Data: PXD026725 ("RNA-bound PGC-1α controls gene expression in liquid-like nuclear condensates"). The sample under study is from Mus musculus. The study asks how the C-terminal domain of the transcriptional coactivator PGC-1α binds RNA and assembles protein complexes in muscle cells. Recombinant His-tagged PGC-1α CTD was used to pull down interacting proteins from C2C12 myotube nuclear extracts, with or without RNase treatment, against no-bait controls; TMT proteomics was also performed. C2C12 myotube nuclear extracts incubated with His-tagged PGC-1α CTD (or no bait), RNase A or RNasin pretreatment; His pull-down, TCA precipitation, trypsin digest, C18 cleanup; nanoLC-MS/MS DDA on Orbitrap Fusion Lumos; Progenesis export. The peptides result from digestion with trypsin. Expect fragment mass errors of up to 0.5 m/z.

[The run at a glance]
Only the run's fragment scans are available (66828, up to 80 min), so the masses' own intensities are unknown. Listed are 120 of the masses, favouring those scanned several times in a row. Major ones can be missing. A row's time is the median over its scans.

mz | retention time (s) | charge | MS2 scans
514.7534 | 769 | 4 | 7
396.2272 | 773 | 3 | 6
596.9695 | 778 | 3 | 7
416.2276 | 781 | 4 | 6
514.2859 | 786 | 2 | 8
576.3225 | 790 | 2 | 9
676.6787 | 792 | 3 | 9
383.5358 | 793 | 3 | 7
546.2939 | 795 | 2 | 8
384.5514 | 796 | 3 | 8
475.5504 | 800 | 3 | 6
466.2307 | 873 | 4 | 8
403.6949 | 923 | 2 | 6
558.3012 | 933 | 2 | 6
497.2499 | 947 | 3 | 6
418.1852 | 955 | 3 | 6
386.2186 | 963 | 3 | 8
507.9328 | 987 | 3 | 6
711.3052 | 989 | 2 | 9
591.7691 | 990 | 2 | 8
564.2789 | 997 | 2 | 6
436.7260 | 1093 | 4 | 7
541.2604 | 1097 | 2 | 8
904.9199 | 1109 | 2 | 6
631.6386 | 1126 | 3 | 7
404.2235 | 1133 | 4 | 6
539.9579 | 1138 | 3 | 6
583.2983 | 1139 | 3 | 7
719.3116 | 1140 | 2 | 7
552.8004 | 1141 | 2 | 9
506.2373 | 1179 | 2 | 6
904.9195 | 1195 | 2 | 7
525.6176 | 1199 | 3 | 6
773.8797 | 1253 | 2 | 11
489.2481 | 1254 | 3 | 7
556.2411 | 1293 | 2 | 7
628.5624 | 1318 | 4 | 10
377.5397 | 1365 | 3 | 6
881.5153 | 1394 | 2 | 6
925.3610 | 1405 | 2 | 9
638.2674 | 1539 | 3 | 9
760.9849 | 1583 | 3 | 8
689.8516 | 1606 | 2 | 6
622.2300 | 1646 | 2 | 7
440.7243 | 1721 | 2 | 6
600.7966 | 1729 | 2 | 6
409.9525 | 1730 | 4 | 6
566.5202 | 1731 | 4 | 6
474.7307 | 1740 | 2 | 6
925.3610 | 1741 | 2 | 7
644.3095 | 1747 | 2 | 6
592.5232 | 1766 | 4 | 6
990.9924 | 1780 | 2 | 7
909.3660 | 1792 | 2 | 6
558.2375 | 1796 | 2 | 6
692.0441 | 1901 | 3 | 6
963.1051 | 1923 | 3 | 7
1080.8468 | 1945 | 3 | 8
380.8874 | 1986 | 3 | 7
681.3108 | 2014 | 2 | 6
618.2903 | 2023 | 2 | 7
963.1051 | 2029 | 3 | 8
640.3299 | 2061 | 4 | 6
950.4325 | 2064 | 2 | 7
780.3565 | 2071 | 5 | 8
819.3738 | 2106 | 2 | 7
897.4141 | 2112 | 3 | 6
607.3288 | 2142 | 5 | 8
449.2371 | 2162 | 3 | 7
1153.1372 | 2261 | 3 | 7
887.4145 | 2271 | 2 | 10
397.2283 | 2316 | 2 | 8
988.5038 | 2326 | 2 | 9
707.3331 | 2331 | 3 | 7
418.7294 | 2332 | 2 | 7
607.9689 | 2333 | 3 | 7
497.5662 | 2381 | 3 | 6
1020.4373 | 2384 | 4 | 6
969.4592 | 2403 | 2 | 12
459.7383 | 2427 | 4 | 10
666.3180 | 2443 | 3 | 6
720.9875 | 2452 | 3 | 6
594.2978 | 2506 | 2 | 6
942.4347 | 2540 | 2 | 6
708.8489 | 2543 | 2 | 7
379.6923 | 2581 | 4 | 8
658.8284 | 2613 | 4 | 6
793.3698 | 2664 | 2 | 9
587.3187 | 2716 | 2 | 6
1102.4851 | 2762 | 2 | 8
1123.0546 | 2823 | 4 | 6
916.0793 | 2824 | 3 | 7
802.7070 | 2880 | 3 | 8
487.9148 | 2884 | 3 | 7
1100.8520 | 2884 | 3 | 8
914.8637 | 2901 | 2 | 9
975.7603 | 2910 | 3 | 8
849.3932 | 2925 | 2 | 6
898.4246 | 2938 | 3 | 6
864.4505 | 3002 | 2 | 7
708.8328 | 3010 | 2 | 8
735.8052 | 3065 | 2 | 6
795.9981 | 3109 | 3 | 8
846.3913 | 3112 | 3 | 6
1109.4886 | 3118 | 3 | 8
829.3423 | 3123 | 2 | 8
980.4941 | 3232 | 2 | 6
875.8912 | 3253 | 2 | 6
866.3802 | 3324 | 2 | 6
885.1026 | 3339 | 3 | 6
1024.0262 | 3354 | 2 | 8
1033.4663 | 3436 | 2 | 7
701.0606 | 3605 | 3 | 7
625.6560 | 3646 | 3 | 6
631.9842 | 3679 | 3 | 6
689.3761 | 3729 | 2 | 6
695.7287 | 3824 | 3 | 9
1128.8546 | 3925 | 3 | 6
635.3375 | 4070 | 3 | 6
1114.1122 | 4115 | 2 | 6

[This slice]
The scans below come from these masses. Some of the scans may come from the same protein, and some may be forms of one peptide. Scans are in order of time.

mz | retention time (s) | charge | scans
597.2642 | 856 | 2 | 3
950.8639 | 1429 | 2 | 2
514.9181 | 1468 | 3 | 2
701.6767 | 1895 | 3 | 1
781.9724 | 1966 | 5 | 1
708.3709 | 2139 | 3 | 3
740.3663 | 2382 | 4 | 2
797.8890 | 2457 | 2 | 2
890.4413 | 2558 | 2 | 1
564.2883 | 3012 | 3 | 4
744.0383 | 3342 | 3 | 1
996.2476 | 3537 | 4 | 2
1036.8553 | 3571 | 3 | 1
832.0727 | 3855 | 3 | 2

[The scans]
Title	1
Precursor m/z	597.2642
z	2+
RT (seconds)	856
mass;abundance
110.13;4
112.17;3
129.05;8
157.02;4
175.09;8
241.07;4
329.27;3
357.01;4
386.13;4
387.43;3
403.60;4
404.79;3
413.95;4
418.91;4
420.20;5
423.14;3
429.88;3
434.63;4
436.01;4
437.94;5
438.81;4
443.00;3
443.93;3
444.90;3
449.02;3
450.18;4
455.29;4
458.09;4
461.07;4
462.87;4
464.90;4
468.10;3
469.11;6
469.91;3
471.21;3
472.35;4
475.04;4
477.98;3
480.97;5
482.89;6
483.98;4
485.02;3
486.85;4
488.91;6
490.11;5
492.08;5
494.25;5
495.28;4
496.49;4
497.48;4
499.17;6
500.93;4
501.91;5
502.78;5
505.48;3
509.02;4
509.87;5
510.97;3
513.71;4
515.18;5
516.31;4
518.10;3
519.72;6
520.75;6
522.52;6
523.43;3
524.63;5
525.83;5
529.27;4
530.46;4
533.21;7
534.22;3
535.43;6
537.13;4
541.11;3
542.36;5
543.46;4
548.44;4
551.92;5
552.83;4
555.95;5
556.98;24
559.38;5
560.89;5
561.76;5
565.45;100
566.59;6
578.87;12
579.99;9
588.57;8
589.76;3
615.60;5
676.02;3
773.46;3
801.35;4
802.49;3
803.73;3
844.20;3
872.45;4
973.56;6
Interpreted peaks: 175.09 (y1 +R), 801.35 (b6), 872.45 (b7 +A), 588.57 (prec-H2O(2+)), 802.49 (b6 iso1)
Assignment: RQEEEEAM(ox)R, strong, 90%

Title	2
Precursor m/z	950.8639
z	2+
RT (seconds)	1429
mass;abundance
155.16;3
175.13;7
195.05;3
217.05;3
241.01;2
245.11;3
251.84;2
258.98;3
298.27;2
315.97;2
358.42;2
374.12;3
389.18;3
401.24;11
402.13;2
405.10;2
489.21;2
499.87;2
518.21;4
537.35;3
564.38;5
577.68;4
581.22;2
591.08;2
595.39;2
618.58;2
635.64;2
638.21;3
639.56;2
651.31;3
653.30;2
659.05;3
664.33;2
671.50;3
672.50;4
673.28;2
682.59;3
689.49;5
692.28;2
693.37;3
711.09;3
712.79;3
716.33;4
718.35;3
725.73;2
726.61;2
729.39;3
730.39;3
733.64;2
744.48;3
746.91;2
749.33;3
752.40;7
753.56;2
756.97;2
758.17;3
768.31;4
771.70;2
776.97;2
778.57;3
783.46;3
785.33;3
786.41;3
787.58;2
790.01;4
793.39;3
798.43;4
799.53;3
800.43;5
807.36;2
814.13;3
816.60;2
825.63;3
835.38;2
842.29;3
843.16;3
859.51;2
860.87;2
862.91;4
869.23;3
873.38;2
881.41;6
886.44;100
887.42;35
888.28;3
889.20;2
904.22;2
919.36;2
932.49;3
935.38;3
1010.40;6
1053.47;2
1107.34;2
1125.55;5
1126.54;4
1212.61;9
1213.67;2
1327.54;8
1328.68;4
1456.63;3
Interpreted peaks: 175.13 (y1 +R), 401.24 (y3 +PE), 564.38 (y4 +Y), 651.31 (y5 +S), 752.40 (y6 +T), 881.41 (y7 +E), 1010.40 (y8 +E), 1125.55 (y9 +D), 1212.61 (y10 +S), 1327.54 (y11 +D), 1456.63 (y12 +E), 886.44 (y15(2+) +ADE), 758.17 (b7-H2O), 873.38 (b8-H2O), 402.13 (y3 iso1), 753.56 (y6 iso1), 1126.54 (y9 iso1), 1213.67 (y10 iso1), 1328.68 (y11 iso1)
Assignment: EADEEDSDEETSYPER, very strong, 99%

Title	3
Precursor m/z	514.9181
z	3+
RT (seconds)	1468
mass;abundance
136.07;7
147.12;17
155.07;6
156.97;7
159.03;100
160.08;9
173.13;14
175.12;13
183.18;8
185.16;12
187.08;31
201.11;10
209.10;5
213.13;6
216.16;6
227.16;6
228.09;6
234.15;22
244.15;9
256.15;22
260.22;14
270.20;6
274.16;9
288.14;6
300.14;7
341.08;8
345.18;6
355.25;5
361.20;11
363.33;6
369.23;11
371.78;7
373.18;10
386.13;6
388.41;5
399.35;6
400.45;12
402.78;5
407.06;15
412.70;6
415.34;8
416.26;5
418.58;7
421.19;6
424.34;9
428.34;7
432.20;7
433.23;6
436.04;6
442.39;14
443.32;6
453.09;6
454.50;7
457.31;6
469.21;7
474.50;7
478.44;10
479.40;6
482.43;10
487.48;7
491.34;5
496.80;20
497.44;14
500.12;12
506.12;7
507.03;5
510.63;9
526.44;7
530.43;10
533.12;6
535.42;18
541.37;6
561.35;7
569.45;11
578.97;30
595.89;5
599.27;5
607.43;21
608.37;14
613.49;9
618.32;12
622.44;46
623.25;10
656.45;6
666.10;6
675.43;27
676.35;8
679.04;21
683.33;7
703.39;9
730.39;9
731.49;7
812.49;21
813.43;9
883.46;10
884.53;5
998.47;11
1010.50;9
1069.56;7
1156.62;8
Interpreted peaks: 147.12 (y1 +K), 234.15 (y2 +S), 363.33 (y3 +E), 561.35 (y5 +PT), 618.32 (y6 +G), 675.43 (y7 +G), 812.49 (y8 +H), 883.46 (y9 +A), 442.39 (y9(2+)), 998.47 (y10 +D), 1069.56 (y11 +A), 535.42 (y11(2+)), 1156.62 (y12 +S), 578.97 (y12(2+)), 622.44 (y13(2+) +S), 679.04 (y14(2+) +I), 187.08 (b2 +SV), 300.14 (b3 +I), 216.16 (y2-H2O), 345.18 (y3-H2O), 369.23 (b4-H2O), 159.03 (a2), 676.35 (y7 iso1), 813.43 (y8 iso1), 884.53 (y9 iso1)
Assignment: SVISSADAHGGPTESK, very strong, 99%

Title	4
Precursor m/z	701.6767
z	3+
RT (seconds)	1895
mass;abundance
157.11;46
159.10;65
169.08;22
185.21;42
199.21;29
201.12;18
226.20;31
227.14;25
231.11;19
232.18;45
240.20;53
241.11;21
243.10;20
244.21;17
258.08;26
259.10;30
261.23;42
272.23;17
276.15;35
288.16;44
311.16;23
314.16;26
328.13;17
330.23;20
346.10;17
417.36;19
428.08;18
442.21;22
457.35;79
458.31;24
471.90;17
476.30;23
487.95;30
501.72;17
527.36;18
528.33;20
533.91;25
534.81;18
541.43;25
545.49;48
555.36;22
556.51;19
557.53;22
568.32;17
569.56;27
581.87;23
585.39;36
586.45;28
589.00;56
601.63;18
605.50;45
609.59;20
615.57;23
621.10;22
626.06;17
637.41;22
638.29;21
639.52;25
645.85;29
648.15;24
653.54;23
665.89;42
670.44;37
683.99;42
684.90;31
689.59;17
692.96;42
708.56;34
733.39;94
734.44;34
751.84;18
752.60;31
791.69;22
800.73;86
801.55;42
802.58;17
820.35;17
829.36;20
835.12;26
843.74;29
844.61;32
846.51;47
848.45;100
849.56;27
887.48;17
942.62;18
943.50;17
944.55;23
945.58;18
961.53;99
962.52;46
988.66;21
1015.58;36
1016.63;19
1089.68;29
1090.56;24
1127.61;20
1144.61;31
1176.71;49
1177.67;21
Interpreted peaks: 261.23 (y2 +NK), 457.35 (y4 +PV), 944.55 (y8), 1015.58 (y9 +A), 1144.61 (y10 +E), 708.56 (y13(2+) +GTL), 751.84 (y14(2+) +S), 800.73 (y15(2+) +P), 159.10 (b2 +SA), 288.16 (b3 +E), 846.51 (b9), 568.32 (y5-H2O), 1127.61 (y10-NH3), 458.31 (y4 iso1), 1016.63 (y9 iso1)
Assignment: SAEESPSGTLEATEKEPVNK, very strong, 99%

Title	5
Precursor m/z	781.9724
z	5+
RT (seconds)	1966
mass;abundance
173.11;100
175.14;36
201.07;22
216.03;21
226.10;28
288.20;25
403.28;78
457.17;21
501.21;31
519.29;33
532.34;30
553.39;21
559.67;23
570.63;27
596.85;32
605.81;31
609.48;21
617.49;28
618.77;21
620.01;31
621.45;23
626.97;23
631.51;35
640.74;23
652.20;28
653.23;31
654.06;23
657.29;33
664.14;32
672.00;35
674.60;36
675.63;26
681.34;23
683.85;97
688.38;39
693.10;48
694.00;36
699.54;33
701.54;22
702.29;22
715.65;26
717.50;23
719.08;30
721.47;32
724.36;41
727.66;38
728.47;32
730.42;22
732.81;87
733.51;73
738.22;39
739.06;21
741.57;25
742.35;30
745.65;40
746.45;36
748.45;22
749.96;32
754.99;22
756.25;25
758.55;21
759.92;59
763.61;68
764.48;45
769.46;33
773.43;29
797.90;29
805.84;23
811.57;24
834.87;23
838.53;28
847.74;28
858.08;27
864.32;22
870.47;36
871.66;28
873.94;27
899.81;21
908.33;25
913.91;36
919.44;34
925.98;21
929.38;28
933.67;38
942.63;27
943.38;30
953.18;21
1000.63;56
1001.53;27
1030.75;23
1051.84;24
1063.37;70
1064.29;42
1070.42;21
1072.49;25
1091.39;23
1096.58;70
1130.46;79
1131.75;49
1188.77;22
Interpreted peaks: -
Assignment: unidentified

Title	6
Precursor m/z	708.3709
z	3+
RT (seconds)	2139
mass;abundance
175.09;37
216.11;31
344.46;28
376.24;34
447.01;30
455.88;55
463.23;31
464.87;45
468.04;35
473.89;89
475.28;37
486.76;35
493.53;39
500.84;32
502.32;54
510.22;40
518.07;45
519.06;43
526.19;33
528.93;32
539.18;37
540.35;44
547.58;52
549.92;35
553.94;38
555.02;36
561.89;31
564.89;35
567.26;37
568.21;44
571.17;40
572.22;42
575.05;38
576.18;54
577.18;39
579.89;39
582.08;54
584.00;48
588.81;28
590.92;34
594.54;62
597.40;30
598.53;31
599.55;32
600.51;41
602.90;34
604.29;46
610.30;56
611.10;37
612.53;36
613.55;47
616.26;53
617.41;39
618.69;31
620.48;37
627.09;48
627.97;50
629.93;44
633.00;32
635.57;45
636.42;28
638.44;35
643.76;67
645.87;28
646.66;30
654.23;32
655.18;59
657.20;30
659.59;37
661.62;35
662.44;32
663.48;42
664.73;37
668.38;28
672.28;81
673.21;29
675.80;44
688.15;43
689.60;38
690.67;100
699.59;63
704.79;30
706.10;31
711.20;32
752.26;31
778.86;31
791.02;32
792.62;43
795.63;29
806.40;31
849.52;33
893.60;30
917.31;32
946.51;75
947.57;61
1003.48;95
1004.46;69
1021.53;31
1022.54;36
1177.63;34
Interpreted peaks: 376.24 (y3 +TQK), 475.28 (y4 +V), 576.18 (y5 +T), 849.52 (y8 +GSE), 946.51 (y9 +P), 1003.48 (y10 +G), 502.32 (y10(2+)), 216.11 (b2 +KS), 572.22 (b5 +KLD), 806.40 (b7 +SF), 893.60 (b8 +S), 1021.53 (b9 +Q), 1177.63 (b11 +VG), 657.20 (b13-H2O(2+)), 344.46 (b3 or y6-H2O(2+)), 1004.46 (y10 iso1)
Assignment: KSKLDSFSQVGPGSETVTQK, very strong, 99%

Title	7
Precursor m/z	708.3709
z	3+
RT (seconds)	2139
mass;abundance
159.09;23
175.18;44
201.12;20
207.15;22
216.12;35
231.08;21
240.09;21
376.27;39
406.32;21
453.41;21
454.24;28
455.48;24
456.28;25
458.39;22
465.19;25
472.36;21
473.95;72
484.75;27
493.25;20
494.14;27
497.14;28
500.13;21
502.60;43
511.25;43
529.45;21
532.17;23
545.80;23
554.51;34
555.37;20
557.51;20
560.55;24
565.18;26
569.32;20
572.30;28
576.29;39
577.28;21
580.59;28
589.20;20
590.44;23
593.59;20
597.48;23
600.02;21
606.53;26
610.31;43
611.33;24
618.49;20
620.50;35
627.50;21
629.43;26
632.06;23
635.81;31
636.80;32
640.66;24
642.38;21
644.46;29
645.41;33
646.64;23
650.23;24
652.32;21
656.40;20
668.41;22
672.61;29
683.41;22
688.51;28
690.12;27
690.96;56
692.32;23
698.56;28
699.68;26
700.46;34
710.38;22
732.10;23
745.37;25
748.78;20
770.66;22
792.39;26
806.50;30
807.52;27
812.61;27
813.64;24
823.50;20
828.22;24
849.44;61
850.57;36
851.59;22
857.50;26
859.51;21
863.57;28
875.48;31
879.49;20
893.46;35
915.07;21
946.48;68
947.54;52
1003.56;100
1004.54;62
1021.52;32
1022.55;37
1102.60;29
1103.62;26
The same precursor as scan 6 and at about the same time. Shared peaks include scan 6's b7, b8, b9, y3, y5, y8, y9 and y10(2+).
Interpreted peaks: 376.27 (y3 +TQK), 576.29 (y5 +TV), 792.39 (y7 +SE), 849.44 (y8 +G), 946.48 (y9 +P), 502.60 (y10(2+) +G), 1102.60 (y11 +V), 636.80 (y18(3+)), 216.12 (b2 +KS), 572.30 (b5 +KLD), 806.50 (b7 +SF), 893.46 (b8 +S), 1021.52 (b9 +Q), 511.25 (b9(2+)), 642.38 (b6-NH3), 875.48 (b8-H2O), 473.95 (y9(2+) or b14(3+)), 1003.56 (y10 or b9-H2O), 850.57 (y8 iso1), 947.54 (y9 iso1)
Assignment: KSKLDSFSQVGPGSETVTQK, very strong, 99%

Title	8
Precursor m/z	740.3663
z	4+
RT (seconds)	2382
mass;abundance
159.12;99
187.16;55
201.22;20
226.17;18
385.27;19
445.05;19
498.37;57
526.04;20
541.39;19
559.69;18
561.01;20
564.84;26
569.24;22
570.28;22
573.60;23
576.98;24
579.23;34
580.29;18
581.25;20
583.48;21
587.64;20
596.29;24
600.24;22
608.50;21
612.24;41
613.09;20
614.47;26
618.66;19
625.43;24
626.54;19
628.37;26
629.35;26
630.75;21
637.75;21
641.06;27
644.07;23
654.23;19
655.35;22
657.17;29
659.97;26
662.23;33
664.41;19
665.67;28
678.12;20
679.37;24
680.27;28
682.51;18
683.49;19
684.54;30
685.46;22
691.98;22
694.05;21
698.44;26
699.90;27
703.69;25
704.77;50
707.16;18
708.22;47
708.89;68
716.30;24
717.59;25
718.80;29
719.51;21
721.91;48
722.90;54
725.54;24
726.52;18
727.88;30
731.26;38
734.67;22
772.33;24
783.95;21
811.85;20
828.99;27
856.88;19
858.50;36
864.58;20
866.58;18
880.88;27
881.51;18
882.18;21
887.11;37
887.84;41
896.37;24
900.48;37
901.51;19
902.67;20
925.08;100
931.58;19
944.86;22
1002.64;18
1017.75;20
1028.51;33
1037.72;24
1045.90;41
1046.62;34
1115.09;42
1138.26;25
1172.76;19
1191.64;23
Interpreted peaks: 385.27 (y3 +PIR), 498.37 (y4 +L), 684.54 (y6 +AD), 900.48 (y8 +SE), 1028.51 (y9 +Q), 1191.64 (y10 +Y), 1017.75 (y18(2+)), 1045.90 (y19(2+) +G), 887.11 (y25(3+)), 925.08 (y26(3+) +I), 187.16 (b2 +SV), 731.26 (b8), 655.35 (b14(2+)), 1138.26 (b22(2+)), 159.12 (a2), 596.29 (y5-NH3 or y10(2+)), 901.51 (y8 iso1)
Assignment: SVISSADAHGGPTESKKDYQSEADLPIR, very strong, 99%

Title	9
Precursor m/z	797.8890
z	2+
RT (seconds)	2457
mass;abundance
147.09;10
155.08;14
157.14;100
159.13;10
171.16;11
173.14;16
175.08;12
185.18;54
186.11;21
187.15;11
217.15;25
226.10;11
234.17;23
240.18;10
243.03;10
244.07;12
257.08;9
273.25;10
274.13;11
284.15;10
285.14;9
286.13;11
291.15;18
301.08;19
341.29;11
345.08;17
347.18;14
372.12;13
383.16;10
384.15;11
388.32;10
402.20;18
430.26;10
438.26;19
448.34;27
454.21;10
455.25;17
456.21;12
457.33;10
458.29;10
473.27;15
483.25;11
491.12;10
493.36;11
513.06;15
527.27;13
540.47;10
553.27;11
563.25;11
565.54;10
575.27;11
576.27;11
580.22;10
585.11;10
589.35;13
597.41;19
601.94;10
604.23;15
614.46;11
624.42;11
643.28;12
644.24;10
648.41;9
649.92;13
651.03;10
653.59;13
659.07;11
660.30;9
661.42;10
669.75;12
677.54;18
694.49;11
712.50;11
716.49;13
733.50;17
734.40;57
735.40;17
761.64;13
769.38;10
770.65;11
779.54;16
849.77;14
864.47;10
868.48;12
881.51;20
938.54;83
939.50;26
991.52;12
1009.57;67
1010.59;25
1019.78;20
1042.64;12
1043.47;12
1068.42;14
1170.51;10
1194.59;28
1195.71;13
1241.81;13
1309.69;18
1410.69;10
Interpreted peaks: 147.09 (y1 +K), 234.17 (y2 +S), 347.18 (y3 +L), 448.34 (y4 +T), 563.25 (y5 +D), 677.54 (y6 +N), 734.40 (y7 +G), 881.51 (y8 +F), 938.54 (y9 +G), 1009.57 (y10 +A), 1194.59 (y12 +GQ), 1309.69 (y13 +D), 1410.69 (y14 +T), 185.18 (b2 +AI), 286.13 (b3 +T), 458.29 (b5 +DG), 217.15 (y2-NH3), 864.47 (y8-NH3), 991.52 (y10-H2O), 383.16 (b4-H2O), 157.14 (a2), 430.26 (a5), 735.40 (y7 iso1), 939.50 (y9 iso1), 1010.59 (y10 iso1), 1195.71 (y12 iso1)
Assignment: AITDGQAGFGNDTLSK, very strong, 99%

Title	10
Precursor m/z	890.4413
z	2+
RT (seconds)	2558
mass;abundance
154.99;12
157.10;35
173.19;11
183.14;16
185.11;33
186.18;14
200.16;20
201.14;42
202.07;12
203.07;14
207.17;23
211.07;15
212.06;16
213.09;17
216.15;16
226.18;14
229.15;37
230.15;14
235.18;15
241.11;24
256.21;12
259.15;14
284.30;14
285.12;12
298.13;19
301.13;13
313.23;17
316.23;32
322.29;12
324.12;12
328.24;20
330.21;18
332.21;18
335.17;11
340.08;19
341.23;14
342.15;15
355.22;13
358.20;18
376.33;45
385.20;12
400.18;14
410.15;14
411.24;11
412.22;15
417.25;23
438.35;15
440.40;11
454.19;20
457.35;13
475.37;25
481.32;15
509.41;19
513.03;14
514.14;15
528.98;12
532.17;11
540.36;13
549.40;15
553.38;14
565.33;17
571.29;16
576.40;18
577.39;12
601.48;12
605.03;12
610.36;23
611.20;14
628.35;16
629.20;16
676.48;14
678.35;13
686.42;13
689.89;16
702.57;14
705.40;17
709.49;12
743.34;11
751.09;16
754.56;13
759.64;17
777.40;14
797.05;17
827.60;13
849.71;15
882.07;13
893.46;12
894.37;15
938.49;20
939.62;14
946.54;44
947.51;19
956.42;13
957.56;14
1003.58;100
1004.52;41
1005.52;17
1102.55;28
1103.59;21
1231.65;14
Against scan 6, the neutral mass is about 343.22 Da lighter. The peaks in common include scan 6's y3, y4, y5, y9 and y10. Moved by the same mass: that scan's b5 to 229.15 (b2 here), b9 to 678.35 (b6 here).
Interpreted peaks: 376.33 (y3 +TQK), 475.37 (y4 +V), 576.40 (y5 +T), 705.40 (y6 +E), 946.54 (y9 +PGS), 1003.58 (y10 +G), 1102.55 (y11 +V), 229.15 (b2 +LD), 316.23 (b3 +S), 678.35 (b6 +FSQ), 777.40 (b7 +V), 457.35 (y4-H2O), 211.07 (b2-H2O), 298.13 (b3-H2O), 201.14 (a2), 947.51 (y9 iso1), 1004.52 (y10 iso1), 1103.59 (y11 iso1)
Assignment: LDSFSQVGPGSETVTQK, very strong, 99%

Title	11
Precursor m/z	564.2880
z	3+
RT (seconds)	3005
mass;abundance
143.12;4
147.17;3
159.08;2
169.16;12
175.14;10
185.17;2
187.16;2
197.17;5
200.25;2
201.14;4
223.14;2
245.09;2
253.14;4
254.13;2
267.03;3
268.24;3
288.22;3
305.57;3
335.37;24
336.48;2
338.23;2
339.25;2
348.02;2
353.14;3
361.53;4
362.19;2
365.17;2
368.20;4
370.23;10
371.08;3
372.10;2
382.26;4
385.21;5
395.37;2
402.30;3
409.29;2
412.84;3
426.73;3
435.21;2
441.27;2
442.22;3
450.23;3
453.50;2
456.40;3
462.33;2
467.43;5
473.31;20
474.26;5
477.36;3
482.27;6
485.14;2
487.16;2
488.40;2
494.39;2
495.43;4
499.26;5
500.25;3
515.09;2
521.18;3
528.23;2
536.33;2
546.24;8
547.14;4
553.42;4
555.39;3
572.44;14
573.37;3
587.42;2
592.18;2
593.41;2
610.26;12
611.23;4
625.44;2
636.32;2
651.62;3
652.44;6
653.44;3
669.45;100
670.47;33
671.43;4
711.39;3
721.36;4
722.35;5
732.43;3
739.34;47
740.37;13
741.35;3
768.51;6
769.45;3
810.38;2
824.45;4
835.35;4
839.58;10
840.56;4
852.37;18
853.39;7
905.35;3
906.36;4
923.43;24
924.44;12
Interpreted peaks: 175.14 (y1 +R), 288.22 (y2 +L), 402.30 (y3 +N), 473.31 (y4 +A), 572.44 (y5 +V), 669.45 (y6 +P), 335.37 (y6(2+)), 768.51 (y7 +V), 839.58 (y8 +A), 253.14 (b2 +DH), 368.20 (b3 +D), 482.27 (b4 +N), 610.26 (b5 +Q), 739.34 (b6 +E), 370.23 (b6(2+)), 852.37 (b7 +I), 923.43 (b8 +A), 474.26 (y4 iso1), 573.37 (y5 iso1), 611.23 (b5 iso1), 670.47 (y6 iso1), 740.37 (b6 iso1), 769.45 (y7 iso1), 840.56 (y8 iso1), 853.39 (b7 iso1), 924.44 (b8 iso1)
Assignment: DHDNQEIAVPVANLR, very strong, 99%

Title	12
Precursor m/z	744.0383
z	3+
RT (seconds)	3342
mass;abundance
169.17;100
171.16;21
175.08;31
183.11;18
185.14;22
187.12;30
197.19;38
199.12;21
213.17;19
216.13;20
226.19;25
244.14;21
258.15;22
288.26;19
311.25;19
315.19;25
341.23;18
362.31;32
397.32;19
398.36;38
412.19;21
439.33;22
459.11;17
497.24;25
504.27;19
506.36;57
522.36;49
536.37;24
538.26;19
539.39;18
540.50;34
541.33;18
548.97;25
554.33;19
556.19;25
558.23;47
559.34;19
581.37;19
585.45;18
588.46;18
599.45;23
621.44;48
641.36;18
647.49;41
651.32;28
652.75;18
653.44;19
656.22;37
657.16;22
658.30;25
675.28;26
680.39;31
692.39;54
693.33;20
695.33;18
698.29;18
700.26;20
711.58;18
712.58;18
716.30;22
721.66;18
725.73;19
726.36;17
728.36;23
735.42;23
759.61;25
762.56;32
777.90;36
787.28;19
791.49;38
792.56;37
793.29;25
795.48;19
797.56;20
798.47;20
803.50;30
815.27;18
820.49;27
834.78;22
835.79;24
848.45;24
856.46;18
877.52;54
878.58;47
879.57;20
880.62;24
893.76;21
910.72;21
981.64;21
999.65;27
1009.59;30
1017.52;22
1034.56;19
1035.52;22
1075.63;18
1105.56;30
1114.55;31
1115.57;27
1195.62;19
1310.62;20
Interpreted peaks: -
Assignment: no confident match

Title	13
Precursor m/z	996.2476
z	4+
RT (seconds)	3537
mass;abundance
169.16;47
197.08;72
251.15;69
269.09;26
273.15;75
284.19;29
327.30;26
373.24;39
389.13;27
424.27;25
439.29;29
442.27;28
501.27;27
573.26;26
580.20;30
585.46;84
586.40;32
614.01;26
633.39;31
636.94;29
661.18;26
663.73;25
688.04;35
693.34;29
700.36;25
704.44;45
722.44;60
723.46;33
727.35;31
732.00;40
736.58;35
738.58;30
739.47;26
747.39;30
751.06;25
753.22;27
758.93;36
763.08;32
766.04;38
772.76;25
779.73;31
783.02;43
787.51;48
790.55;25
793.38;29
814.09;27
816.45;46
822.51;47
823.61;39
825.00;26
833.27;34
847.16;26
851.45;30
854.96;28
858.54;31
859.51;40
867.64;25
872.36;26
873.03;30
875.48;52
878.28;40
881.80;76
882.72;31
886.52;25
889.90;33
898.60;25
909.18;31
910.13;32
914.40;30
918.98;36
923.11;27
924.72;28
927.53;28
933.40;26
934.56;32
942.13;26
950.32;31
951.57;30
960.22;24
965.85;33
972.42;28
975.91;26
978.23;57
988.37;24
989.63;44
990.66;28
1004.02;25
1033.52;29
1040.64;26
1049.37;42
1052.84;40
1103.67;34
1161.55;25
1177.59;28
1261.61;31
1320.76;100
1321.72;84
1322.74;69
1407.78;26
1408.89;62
Interpreted peaks: 585.46 (y5), 722.44 (y6 +H), 1320.76 (y12), 661.18 (y12(2+)), 1407.78 (y13 +S), 633.39 (b6), 747.39 (b7 +N), 875.48 (b8 +Q), 989.63 (b9 +N), 1103.67 (b10 +N), 1261.61 (b12 +GT), 825.00 (b16(2+)), 898.60 (b17(2+) +F), 586.40 (y5 iso1), 723.46 (y6 iso1), 990.66 (b9 iso1), 1321.72 (y12 iso1)
Assignment: NRGTGFNQNNGTGSENFGLGVVPVSASPSSVEVHPVLEK, very strong, 99%

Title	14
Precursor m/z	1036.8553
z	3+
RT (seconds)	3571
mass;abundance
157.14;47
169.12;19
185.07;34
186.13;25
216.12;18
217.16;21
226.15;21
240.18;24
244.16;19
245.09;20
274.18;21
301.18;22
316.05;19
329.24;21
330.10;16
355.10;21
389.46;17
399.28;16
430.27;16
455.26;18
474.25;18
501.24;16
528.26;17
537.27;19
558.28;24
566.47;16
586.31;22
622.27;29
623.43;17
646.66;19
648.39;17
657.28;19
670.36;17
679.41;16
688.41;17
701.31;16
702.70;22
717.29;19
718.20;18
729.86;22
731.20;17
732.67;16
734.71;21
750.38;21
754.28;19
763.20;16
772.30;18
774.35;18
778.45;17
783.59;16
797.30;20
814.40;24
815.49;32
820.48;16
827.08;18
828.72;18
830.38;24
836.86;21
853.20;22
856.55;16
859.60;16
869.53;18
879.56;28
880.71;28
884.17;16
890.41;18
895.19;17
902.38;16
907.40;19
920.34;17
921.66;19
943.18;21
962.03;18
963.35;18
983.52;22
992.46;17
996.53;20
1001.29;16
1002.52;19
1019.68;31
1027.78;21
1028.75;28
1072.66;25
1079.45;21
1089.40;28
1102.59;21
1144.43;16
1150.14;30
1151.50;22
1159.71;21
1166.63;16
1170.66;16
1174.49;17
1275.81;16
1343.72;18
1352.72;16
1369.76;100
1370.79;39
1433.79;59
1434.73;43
Interpreted peaks: 622.27 (y6), 750.38 (y7 +Q), 879.56 (y8 +E), 992.46 (y9 +I), 1079.45 (y10 +S), 1166.63 (y11 +S), 1433.79 (y14 +PGI), 185.07 (b2 +AI), 586.31 (b6), 657.28 (b7 +A), 1343.72 (b14-H2O), 157.14 (a2), 1434.73 (y14 iso1)
Assignment: AITDGQAGFGNDTLSKVPGISSIEQGM(ox)TGLK, strong, 90%

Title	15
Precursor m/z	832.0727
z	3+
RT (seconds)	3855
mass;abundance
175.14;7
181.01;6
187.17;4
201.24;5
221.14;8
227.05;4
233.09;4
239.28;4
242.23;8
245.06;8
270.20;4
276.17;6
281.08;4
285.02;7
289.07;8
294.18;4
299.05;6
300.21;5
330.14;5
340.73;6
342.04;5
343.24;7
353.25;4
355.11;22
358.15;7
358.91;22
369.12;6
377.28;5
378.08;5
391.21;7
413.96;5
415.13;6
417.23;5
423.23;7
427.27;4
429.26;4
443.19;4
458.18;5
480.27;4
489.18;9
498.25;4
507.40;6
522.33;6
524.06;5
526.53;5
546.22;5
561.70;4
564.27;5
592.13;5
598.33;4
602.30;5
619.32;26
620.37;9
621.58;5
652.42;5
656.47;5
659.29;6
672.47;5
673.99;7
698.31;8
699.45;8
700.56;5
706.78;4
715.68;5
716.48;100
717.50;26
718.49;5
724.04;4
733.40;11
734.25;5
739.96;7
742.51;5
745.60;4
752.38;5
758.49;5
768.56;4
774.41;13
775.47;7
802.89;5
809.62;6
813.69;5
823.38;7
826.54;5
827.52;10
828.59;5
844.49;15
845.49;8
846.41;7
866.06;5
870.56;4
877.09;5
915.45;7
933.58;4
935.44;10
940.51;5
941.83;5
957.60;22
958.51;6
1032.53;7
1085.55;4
Interpreted peaks: 175.14 (y1 +R), 423.23 (y3 +TF), 522.33 (y4 +V), 619.32 (y5 +P), 716.48 (y6 +P), 358.91 (y6(2+)), 844.49 (y7 +Q), 957.60 (y8 +L), 1085.55 (y9 +Q), 201.24 (b2 +LS), 489.18 (b4 +C(cam)Q), 733.40 (b6 +PM(ox)), 1032.53 (b9 +LSV), 699.45 (y6-NH3), 827.52 (y7-NH3), 915.45 (b8-H2O), 620.37 (y5 iso1), 717.50 (y6 iso1), 734.25 (b6 iso1), 828.59 (y7-NH3 iso1), 845.49 (y7 iso1), 958.51 (y8 iso1)
Assignment: LSC(cam)QPM(ox)LSVDDFQLQPPVTFR, very strong, 99%

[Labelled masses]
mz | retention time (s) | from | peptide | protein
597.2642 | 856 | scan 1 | RQEEEEAM(ox)R | Ythdf3
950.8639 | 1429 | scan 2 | EADEEDSDEETSYPER | Mtres1
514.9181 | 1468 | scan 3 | SVISSADAHGGPTESK | Znf638
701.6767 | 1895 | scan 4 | SAEESPSGTLEATEKEPVNK | Znf638
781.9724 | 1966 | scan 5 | unknown | -
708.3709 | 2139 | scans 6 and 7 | KSKLDSFSQVGPGSETVTQK | Znf638
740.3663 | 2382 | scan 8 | SVISSADAHGGPTESKKDYQSEADLPIR | Znf638
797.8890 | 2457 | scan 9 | AITDGQAGFGNDTLSK | Ythdf3
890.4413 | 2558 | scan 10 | LDSFSQVGPGSETVTQK | Znf638
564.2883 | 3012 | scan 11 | DHDNQEIAVPVANLR | Npm3
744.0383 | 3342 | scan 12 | unknown | -
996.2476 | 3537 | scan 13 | NRGTGFNQNNGTGSENFGLGVVPVSASPSSVEVHPVLEK | Ythdf3
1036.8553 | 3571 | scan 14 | AITDGQAGFGNDTLSKVPGISSIEQGM(ox)TGLK | Ythdf3
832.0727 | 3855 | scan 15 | LSC(cam)QPM(ox)LSVDDFQLQPPVTFR | Npm3

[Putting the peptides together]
- Scans 1, 9, 13 and 14: 4 peptides of YTH domain-containing family protein 3 (Ythdf3, Q8BYK6). These scans cover residues 165-195, 359-397 and 569-577 of its 585 residues.
- Scans 3, 4, 6, 7, 8 and 10: 5 peptides of Zinc finger protein 638 (Znf638, Q61464). These scans cover residues 353-380, 877-896 and 1802-1821 of its 1960 residues.
- Scans 11 and 15: 2 peptides of Nucleoplasmin-3 (Npm3, Q9CPP0). These scans cover residues 88-123 of its 175 residues.